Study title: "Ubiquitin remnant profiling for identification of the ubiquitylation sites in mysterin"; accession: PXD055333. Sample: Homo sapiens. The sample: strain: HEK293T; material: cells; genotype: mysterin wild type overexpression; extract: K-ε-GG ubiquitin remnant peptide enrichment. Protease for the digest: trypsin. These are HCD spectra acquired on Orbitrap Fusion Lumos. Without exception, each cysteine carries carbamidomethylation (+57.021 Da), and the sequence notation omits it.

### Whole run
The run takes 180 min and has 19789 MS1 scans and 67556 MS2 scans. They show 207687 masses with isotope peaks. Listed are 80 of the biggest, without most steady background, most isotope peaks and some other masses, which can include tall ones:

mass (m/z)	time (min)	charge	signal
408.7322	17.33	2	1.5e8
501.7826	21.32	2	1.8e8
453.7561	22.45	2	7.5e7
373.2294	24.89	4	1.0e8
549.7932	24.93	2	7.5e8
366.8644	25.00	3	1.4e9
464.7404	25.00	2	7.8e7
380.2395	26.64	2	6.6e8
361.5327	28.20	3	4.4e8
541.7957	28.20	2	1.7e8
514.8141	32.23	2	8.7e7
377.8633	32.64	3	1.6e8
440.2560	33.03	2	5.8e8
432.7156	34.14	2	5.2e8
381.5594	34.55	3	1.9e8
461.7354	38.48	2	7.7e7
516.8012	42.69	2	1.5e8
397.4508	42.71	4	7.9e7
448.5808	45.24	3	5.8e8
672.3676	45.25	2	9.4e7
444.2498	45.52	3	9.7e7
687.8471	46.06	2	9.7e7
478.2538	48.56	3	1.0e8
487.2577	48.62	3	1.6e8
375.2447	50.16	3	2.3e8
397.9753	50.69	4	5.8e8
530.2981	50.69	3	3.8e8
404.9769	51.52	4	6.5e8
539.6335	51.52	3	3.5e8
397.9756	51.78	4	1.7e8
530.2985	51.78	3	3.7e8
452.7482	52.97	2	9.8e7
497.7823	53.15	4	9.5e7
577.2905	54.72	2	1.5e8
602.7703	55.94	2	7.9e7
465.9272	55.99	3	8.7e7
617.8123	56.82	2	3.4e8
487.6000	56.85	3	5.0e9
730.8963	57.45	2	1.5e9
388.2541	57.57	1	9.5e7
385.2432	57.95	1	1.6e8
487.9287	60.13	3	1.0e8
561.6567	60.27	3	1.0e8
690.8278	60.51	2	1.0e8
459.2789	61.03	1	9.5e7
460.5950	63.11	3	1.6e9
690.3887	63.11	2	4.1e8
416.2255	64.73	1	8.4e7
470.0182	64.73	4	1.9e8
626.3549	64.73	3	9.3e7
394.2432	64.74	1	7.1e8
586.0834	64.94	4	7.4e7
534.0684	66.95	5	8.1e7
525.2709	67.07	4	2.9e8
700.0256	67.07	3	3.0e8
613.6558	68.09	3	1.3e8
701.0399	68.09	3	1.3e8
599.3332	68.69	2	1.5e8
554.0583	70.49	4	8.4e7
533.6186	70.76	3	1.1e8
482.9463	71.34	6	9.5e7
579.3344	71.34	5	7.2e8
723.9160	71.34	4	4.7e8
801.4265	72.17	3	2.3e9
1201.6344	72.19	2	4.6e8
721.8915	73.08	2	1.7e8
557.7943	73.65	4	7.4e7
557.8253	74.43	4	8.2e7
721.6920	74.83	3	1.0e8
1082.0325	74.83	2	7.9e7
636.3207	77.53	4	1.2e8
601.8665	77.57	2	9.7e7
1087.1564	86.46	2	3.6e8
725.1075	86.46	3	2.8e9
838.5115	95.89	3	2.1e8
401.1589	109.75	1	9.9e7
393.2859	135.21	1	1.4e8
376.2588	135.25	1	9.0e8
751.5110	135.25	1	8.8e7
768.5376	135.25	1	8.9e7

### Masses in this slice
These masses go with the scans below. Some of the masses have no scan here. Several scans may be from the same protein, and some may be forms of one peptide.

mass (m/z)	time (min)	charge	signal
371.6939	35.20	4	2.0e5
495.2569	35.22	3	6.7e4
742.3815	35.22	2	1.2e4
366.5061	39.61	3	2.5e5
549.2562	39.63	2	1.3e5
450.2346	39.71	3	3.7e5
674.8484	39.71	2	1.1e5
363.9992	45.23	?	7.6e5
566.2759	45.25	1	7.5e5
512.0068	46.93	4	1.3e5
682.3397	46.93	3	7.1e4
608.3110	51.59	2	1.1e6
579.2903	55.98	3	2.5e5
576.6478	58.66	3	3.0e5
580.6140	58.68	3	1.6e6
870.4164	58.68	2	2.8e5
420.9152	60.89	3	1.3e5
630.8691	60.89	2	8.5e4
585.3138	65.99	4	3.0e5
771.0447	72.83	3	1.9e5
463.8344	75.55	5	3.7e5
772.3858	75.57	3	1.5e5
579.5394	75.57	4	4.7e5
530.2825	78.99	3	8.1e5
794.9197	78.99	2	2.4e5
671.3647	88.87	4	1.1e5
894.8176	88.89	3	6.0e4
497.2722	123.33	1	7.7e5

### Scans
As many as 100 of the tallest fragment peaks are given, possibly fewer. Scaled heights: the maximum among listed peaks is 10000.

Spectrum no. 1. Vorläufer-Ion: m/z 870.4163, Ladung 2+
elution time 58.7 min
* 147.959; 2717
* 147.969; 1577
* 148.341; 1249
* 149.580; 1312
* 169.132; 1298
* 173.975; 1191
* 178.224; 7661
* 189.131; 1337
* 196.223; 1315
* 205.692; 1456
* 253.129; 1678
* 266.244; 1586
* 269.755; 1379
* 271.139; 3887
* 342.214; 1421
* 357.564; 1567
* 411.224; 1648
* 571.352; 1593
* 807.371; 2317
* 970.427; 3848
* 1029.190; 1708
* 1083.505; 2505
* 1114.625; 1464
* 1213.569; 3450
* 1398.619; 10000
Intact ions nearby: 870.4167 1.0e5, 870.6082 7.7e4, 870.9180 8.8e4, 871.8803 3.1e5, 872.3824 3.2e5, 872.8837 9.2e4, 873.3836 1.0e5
Assignment: VK[GG]GEEIYSMDEGIR (90%)
Source protein: Importin-9 (IPO9, Q96P70)
Peak annotations: 342.214 -> b2, 807.371 -> y7, 970.427 -> y8, 1083.505 -> y9, 1398.619 -> y12

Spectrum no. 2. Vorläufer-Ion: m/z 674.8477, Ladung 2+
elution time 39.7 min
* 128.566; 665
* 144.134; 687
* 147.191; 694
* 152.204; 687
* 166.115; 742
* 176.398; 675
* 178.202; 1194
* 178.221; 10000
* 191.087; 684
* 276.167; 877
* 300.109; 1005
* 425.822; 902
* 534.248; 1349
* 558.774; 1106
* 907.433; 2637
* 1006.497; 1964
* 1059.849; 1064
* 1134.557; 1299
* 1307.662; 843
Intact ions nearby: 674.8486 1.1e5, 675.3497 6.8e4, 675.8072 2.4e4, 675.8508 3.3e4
Assignment: LTQVMK[GG]EETR (99%)
Source protein: RAD50-interacting protein 1 (RINT1, Q6NUQ1)
Peak annotations: 276.167 -> y2, 534.248 -> y4, 558.774 -> y8-H2O++, 907.433 -> y6, 1006.497 -> y7, 1134.557 -> y8

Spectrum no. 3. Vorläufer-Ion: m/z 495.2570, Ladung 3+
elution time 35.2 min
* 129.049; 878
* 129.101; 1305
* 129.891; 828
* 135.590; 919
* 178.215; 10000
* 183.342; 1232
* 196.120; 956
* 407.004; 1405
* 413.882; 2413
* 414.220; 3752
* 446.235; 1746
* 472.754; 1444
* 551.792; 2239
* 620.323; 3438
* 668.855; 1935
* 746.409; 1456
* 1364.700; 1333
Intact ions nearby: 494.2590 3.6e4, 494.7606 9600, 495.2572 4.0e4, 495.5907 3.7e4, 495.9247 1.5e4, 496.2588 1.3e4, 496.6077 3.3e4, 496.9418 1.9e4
Assignment: FPHSAHQK[GG]YVR (90%)
Source protein: Large ribosomal subunit protein eL14 (RPL14, P50914)
Peak annotations: 413.882 -> y9+++, 446.235 -> y10+++, 472.754 -> y6++, 551.792 -> y8++, 620.323 -> y9++, 668.855 -> y10++

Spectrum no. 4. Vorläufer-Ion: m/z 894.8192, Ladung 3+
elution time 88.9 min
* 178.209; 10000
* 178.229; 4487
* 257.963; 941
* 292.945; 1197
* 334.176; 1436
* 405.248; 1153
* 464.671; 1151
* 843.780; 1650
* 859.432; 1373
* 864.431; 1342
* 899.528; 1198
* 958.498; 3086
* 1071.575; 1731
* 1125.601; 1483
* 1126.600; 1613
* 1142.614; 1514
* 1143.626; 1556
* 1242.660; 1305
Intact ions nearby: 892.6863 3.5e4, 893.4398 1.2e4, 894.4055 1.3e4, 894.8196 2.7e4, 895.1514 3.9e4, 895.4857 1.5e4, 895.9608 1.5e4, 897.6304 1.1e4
Assignment: VAYVSFGPHAGK[GG]LVAIVDVIDQNR (90%)
Source protein: Large ribosomal subunit protein eL14 (RPL14, P50914)
Peak annotations: 334.176 -> b3, 859.432 -> y7, 958.498 -> y8, 1071.575 -> y9, 1125.601 -> y20++, 1142.614 -> y10, 1143.626 -> y10 isotope

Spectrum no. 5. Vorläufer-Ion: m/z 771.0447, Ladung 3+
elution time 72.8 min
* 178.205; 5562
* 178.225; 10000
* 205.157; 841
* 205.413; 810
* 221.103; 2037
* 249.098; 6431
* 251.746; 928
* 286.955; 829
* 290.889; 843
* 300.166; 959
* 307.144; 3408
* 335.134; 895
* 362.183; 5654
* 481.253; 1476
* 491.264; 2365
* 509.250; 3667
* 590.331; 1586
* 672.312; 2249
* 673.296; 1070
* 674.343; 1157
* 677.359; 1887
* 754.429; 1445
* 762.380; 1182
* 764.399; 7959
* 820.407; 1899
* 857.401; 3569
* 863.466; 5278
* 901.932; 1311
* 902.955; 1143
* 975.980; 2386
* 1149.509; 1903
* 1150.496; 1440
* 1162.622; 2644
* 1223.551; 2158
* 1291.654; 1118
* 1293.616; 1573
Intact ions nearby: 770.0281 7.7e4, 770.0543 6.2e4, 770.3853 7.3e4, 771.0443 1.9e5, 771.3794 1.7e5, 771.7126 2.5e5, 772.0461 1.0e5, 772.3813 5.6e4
Assignment: [Gln->pyro-Glu]-QHLFYGQYEGK[GG]VSSVALCK (99%)
Source protein: Importin-9 (IPO9, Q96P70)
Peak annotations: 221.103 -> a2, 249.098 -> b2, 300.166 -> internal GK[GG], 307.144 -> y2, 362.183 -> b3, 481.253 -> a4, 491.264 -> y4, 509.250 -> b4, 590.331 -> y5, 672.312 -> b5, 677.359 -> y6, 764.399 -> y7, 820.407 -> y14++, 857.401 -> b7, 863.466 -> y8, 901.932 -> y15++, 1149.509 -> b9, 1162.622 -> y10, 1291.654 -> y11

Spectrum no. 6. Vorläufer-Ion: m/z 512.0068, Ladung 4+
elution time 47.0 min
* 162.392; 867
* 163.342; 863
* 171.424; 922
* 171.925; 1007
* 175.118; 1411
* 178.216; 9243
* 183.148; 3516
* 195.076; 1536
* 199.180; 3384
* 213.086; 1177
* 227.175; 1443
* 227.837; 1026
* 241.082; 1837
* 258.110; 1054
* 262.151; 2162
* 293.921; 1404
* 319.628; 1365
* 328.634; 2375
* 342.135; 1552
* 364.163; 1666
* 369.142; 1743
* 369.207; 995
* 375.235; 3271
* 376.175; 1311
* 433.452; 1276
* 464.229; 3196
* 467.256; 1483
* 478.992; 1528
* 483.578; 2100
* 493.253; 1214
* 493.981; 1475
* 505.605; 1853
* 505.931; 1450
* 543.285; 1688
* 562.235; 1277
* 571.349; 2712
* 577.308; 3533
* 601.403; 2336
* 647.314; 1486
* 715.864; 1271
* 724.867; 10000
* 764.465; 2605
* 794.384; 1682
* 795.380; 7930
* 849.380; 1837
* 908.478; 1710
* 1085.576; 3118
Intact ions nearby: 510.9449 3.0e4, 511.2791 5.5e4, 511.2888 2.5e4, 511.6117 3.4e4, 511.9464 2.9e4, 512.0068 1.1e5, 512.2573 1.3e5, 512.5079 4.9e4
Assignment: QEEPLPEHPQDGAK[GG]LSR (90%)
Source protein: Multidrug and toxin extrusion protein 1 (SLC47A1, Q96FL8)
Peak annotations: 175.118 -> y1, 241.082 -> b2-NH3, 258.110 -> b2, 262.151 -> y2, 364.163 -> internal PEH, 369.142 -> b3-H2O, 375.235 -> y3, 483.578 -> y12+++, 543.285 -> y9++, 715.864 -> y12-H2O++, 724.867 -> y12++, 1085.576 -> y9

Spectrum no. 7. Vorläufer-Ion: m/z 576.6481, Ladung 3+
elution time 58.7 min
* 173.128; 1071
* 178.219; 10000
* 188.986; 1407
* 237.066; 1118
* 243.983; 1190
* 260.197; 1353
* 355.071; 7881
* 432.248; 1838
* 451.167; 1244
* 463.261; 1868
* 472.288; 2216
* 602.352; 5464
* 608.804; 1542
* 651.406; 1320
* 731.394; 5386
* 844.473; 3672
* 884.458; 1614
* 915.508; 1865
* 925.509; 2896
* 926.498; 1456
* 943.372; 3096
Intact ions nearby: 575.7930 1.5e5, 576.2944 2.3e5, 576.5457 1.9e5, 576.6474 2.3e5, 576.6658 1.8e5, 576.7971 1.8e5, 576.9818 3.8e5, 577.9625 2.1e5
Assignment: LSQNK[GG]QALEGLGDLK (90%)
Source protein: Histidine--tRNA ligase, cytoplasmic (HARS1, P12081) (or a close relative)
Peak annotations: 173.128 -> a2, 260.197 -> y2, 432.248 -> y4, 602.352 -> y6, 731.394 -> y7, 844.473 -> y8, 884.458 -> b7, 915.508 -> y9

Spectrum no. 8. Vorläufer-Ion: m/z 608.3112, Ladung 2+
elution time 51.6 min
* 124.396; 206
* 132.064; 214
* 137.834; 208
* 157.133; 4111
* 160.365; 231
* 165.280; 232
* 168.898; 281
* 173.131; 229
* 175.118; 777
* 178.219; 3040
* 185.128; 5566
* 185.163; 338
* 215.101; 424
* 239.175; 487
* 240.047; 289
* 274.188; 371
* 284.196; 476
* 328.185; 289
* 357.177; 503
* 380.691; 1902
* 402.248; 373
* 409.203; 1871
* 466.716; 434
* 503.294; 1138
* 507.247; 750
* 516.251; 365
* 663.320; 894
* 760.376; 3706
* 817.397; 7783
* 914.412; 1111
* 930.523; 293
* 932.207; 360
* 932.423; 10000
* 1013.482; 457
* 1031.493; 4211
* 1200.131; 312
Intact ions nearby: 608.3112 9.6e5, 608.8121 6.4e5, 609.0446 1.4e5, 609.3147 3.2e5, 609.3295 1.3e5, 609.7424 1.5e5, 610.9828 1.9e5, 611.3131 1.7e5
Assignment: ALVDGPCTQVR (99%)
Source protein: Large ribosomal subunit protein eL14 (RPL14, P50914)
Peak annotations: 157.133 -> a2, 175.118 -> y1, 185.128 -> b2, 215.101 -> internal VD, 274.188 -> y2, 284.196 -> b3, 328.185 -> internal LVD, 380.691 -> y6++, 402.248 -> y3, 409.203 -> y7++, 466.716 -> y8++, 503.294 -> y4, 507.247 -> y9-H2O++, 516.251 -> y9++, 663.320 -> y5, 760.376 -> y6, 817.397 -> y7, 914.412 -> y8-H2O, 932.423 -> y8, 1013.482 -> y9-H2O, 1031.493 -> y9

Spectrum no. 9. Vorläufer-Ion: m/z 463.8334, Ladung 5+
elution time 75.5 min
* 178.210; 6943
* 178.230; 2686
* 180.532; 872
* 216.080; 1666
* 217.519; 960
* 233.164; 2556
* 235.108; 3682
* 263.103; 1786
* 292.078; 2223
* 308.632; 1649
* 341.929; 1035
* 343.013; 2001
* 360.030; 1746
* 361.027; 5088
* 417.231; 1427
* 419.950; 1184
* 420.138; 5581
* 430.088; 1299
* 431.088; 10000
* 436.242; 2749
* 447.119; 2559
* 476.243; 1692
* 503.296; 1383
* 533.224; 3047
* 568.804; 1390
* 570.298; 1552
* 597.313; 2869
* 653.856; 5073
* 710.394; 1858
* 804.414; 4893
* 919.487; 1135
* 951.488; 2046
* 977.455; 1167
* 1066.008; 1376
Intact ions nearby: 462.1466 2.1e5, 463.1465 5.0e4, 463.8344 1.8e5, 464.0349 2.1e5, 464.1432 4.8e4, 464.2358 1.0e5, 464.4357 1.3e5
Assignment: CMQLTDFILK[GG]FPHSAHQK (99%)
Source protein: Large ribosomal subunit protein eL14 (RPL14, P50914)
Peak annotations: 292.078 -> b2, 420.138 -> b3, 436.242 -> y10+++, 476.243 -> y8++, 503.296 -> internal LK[GG]F, 533.224 -> b4, 570.298 -> y5, 597.313 -> y9++, 653.856 -> y10++, 710.394 -> y11++, 804.414 -> y7, 951.488 -> y8

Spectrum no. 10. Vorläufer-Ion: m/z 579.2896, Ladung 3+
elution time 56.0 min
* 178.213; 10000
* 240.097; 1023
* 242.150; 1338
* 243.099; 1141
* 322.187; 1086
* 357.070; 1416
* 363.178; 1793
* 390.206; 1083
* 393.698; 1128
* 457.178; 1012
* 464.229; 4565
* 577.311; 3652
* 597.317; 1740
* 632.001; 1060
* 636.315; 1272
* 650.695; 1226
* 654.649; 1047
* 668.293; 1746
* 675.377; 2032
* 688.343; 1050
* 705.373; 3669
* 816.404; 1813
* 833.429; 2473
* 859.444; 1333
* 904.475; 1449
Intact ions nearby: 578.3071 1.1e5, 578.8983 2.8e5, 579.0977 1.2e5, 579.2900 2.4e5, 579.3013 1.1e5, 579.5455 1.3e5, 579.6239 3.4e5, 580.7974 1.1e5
Assignment: QQGEK[GG]FAQQITGMR (90%)
Source protein: Ras-related protein Rab-12 (RAB12, Q6IQ22)
Peak annotations: 240.097 -> b2-NH3, 242.150 -> internal QI, 363.178 -> y3, 464.229 -> y4, 577.311 -> y5, 668.293 -> b5-NH3, 688.343 -> y6-NH3, 705.373 -> y6, 816.404 -> y7-NH3, 833.429 -> y7, 904.475 -> y8

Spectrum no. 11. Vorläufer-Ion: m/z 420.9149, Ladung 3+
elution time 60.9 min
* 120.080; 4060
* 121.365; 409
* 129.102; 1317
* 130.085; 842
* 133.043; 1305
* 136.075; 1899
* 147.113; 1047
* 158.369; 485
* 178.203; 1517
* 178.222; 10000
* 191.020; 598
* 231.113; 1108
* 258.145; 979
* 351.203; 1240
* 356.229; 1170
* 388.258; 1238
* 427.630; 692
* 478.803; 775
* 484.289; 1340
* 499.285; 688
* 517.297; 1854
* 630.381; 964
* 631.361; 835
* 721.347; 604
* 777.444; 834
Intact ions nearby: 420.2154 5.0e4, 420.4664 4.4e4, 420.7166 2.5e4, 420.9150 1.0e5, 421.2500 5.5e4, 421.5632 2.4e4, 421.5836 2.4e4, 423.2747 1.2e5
Assignment: K[GG]LQFLELQK (99%)
Source protein: RAD50-interacting protein 1 (RINT1, Q6NUQ1)
Peak annotations: 120.080 -> imm(F), 129.102 -> y1-H2O, 130.085 -> y1-NH3, 147.113 -> y1, 258.145 -> y2-NH3, 356.229 -> b2, 388.258 -> y3, 484.289 -> b3, 499.285 -> y4-H2O, 517.297 -> y4, 630.381 -> y5, 631.361 -> b4, 777.444 -> y6

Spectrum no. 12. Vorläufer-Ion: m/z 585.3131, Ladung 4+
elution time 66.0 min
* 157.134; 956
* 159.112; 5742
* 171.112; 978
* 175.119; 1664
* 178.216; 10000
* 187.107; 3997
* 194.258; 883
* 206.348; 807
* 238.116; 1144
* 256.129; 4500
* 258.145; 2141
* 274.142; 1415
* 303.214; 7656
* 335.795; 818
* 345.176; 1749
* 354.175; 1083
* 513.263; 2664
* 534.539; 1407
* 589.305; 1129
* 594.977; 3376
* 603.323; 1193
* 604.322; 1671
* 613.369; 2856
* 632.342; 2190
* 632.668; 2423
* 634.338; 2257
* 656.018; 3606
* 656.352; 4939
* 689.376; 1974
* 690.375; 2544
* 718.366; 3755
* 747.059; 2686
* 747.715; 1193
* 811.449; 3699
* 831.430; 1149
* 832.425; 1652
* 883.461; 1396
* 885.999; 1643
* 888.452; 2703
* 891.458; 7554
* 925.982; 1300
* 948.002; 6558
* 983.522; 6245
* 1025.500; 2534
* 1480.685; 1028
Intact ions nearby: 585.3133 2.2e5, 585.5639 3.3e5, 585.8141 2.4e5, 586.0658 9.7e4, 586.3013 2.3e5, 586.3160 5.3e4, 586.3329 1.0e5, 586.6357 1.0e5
Assignment: VSSVALCK[GG]LLQHGINADDKR (99%)
Source protein: Importin-9 (IPO9, Q96P70)
Peak annotations: 159.112 -> a2, 171.112 -> internal VA, 175.119 -> y1, 187.107 -> b2, 256.129 -> b3-H2O, 258.145 -> internal SVA, 274.142 -> b3, 303.214 -> y2, 345.176 -> internal SSVA, 513.263 -> y9++, 632.342 -> y15+++, 656.018 -> y16+++, 656.352 -> y16+++ isotope, 690.375 -> y12++, 747.059 -> y19+++, 811.449 -> y13++, 831.430 -> y7, 888.452 -> y8, 891.458 -> y14++, 948.002 -> y15++, 983.522 -> y16++, 1025.500 -> y9

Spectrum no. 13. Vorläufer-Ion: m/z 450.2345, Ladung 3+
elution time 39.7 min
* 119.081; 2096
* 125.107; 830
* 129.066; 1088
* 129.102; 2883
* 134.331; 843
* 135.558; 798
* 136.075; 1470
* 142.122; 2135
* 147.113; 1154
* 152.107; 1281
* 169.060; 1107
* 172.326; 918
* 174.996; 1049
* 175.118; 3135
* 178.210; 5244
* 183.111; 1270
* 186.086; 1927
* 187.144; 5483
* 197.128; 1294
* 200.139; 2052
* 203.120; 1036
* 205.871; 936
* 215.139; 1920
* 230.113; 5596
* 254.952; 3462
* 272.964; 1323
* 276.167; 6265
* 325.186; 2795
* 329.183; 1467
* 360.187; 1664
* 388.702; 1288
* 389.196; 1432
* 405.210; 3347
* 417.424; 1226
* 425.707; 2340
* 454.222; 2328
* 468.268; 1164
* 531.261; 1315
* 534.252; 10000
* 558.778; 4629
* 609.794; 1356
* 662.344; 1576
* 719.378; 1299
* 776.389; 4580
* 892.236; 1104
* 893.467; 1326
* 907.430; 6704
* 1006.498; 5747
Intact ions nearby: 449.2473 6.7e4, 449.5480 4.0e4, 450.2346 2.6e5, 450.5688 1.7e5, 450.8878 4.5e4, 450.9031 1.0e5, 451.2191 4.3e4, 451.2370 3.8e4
Same neutral mass as scan 2, at another charge and at about the same time. Recurring here: scan 2's y2, y4, y6 and y7.
Assignment: LTQVMK[GG]EETR (99%)
Source protein: RAD50-interacting protein 1 (RINT1, Q6NUQ1)
Peak annotations: 175.118 -> y1, 187.144 -> a2, 197.128 -> b2-H2O, 215.139 -> b2, 230.113 -> internal TQ, 276.167 -> y2, 325.186 -> b3-H2O, 329.183 -> internal TQV, 388.702 -> y5++, 405.210 -> y3, 454.222 -> y6++, 534.252 -> y4, 558.778 -> y8-H2O++, 609.794 -> y9-NH3++, 776.389 -> y5, 907.430 -> y6, 1006.498 -> y7

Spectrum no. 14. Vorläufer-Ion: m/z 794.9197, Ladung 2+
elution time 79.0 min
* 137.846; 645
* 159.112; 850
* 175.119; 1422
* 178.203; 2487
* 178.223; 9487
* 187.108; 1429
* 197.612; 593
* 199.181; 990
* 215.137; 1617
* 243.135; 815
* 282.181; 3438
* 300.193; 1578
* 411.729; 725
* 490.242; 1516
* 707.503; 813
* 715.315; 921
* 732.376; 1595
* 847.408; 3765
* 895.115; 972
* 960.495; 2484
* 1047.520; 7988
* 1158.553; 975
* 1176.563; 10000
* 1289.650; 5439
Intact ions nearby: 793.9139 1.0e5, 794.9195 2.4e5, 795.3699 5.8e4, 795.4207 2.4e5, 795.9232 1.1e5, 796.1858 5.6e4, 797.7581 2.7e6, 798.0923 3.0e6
Assignment: VSILESLDK[GG]WER (99%)
Source protein: cAMP-dependent protein kinase type I-alpha regulatory subunit (PRKAR1A, P10644)
Peak annotations: 159.112 -> a2, 175.119 -> y1, 187.108 -> b2, 215.137 -> internal LE-CO, 243.135 -> internal LE, 282.181 -> b3-H2O, 300.193 -> b3, 490.242 -> y3, 732.376 -> y4, 847.408 -> y5, 960.495 -> y6, 1047.520 -> y7, 1158.553 -> y8-H2O, 1176.563 -> y8, 1289.650 -> y9

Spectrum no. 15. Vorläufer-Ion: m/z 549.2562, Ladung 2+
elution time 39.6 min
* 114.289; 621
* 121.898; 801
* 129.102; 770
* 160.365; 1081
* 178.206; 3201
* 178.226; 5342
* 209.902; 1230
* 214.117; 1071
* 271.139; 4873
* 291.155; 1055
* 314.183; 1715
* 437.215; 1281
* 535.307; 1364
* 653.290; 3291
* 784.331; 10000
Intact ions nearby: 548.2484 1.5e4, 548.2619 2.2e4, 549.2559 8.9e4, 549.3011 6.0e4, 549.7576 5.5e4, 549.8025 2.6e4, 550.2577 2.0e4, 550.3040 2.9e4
Assignment: AK[GG]MTDFDR (90%)
Source protein: Large ribosomal subunit protein eL14 (RPL14, P50914)
Peak annotations: 314.183 -> b2, 437.215 -> y3, 653.290 -> y5, 784.331 -> y6

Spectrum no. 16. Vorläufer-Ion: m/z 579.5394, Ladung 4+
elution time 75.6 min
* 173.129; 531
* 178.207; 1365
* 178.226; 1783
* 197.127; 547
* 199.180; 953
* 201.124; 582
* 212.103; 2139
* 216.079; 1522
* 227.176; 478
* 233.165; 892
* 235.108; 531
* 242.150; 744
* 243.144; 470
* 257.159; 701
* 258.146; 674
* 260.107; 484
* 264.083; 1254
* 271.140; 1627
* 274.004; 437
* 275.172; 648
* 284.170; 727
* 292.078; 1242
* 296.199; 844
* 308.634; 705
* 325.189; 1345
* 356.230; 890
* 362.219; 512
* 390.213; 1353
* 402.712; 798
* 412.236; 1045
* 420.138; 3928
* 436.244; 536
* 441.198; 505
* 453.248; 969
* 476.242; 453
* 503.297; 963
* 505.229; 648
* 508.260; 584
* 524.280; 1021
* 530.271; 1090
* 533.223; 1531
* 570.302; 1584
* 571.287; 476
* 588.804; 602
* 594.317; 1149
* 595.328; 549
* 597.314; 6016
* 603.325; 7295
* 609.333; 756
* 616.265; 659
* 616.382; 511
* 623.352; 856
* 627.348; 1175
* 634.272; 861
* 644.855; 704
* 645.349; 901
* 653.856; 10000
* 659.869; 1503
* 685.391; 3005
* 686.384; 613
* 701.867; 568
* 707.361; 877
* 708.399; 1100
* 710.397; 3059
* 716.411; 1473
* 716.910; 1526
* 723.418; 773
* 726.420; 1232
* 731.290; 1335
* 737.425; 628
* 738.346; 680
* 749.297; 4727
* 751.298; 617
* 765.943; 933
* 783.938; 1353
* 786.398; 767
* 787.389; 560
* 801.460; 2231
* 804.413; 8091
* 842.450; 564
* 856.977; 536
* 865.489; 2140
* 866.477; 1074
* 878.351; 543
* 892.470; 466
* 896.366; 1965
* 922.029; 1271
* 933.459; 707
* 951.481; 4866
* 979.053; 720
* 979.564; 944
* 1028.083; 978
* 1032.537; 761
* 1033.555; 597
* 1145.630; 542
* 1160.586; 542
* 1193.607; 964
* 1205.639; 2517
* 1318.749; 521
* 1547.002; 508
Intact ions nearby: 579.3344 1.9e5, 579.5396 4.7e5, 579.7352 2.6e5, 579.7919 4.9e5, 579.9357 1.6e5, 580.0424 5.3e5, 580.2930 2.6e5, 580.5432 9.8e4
The same neutral mass as scan 9, at another charge and at about the same time. The peaks in common include that scan's y5, y7, y8, y8++, y9++, y10++, y10+++ and y11++.
Assignment: CMQLTDFILK[GG]FPHSAHQK (99%)
Source protein: Large ribosomal subunit protein eL14 (RPL14, P50914)
Peak annotations: 199.180 -> internal IL-CO, 227.176 -> internal IL, 242.150 -> internal QL, 257.159 -> y2-H2O, 258.146 -> y2-NH3, 260.107 -> internal MQ, 264.083 -> a2, 275.172 -> y2, 292.078 -> b2, 356.230 -> internal LK[GG], 362.219 -> internal K[GG]F-CO, 390.213 -> internal K[GG]F, 402.712 -> y7++, 412.236 -> y3, 420.138 -> b3, 436.244 -> y10+++, 476.242 -> y8++, 503.297 -> internal LK[GG]F, 505.229 -> a4, 533.223 -> b4, 570.302 -> y5, 588.804 -> y9-NH3++, 597.314 -> y9++, 616.265 -> b5-H2O, 616.382 -> internal FILK[GG], 634.272 -> b5, 644.855 -> y10-H2O++, 645.349 -> y10-NH3++, 653.856 -> y10++, 707.361 -> y6, 710.397 -> y11++, 731.290 -> b6-H2O, 749.297 -> b6, 783.938 -> y12++, 786.398 -> y7-H2O, 787.389 -> y7-NH3, 804.413 -> y7, 878.351 -> b7-H2O, 896.366 -> b7, 951.481 -> y8

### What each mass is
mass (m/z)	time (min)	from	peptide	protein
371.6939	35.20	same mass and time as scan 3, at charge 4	FPHSAHQK[GG]YVR	RPL14
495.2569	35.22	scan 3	FPHSAHQK[GG]YVR	RPL14
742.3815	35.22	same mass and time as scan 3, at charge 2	FPHSAHQK[GG]YVR	RPL14
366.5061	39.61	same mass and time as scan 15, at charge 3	AK[GG]MTDFDR	RPL14
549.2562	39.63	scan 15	AK[GG]MTDFDR	RPL14
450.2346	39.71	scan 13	LTQVMK[GG]EETR	RINT1
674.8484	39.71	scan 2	LTQVMK[GG]EETR	RINT1
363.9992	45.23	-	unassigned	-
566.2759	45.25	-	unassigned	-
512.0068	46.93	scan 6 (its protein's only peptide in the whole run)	QEEPLPEHPQDGAK[GG]LSR	SLC47A1 (rests on one peptide)
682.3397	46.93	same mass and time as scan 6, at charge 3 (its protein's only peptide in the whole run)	QEEPLPEHPQDGAK[GG]LSR	SLC47A1 (rests on one peptide)
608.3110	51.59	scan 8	ALVDGPCTQVR	RPL14
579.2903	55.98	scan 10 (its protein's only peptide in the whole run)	QQGEK[GG]FAQQITGMR	RAB12 (rests on one peptide)
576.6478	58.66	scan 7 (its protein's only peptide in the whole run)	LSQNK[GG]QALEGLGDLK	HARS1 (or a close relative) (rests on one peptide)
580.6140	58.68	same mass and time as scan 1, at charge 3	VK[GG]GEEIYSMDEGIR	IPO9
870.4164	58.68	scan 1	VK[GG]GEEIYSMDEGIR	IPO9
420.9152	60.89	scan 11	K[GG]LQFLELQK	RINT1
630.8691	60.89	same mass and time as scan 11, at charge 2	K[GG]LQFLELQK	RINT1
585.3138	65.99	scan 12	VSSVALCK[GG]LLQHGINADDKR	IPO9
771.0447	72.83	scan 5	[Gln->pyro-Glu]-QHLFYGQYEGK[GG]VSSVALCK	IPO9
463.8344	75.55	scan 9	CMQLTDFILK[GG]FPHSAHQK	RPL14
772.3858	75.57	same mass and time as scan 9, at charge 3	CMQLTDFILK[GG]FPHSAHQK	RPL14
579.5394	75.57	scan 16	CMQLTDFILK[GG]FPHSAHQK	RPL14
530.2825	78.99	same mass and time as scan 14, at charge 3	VSILESLDK[GG]WER	PRKAR1A
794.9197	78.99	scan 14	VSILESLDK[GG]WER	PRKAR1A
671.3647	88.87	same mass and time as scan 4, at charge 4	VAYVSFGPHAGK[GG]LVAIVDVIDQNR	RPL14
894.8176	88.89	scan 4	VAYVSFGPHAGK[GG]LVAIVDVIDQNR	RPL14
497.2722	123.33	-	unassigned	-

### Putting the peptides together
- Scans 1, 5 and 12: 3 peptides of Importin-9 (IPO9, Q96P70). These scans cover residues 847-877 and 883-896 of its 1041 residues.
- Scans 2, 11 and 13: 2 peptides of RAD50-interacting protein 1 (RINT1, Q6NUQ1). These scans cover residues 502-510 and 520-529 of its 792 residues.
- Scans 3, 4, 8, 9, 15 and 16: 5 peptides of Large ribosomal subunit protein eL14 (RPL14, P50914). These scans cover residues 12-46, 54-74 and 102-109 of its 215 residues.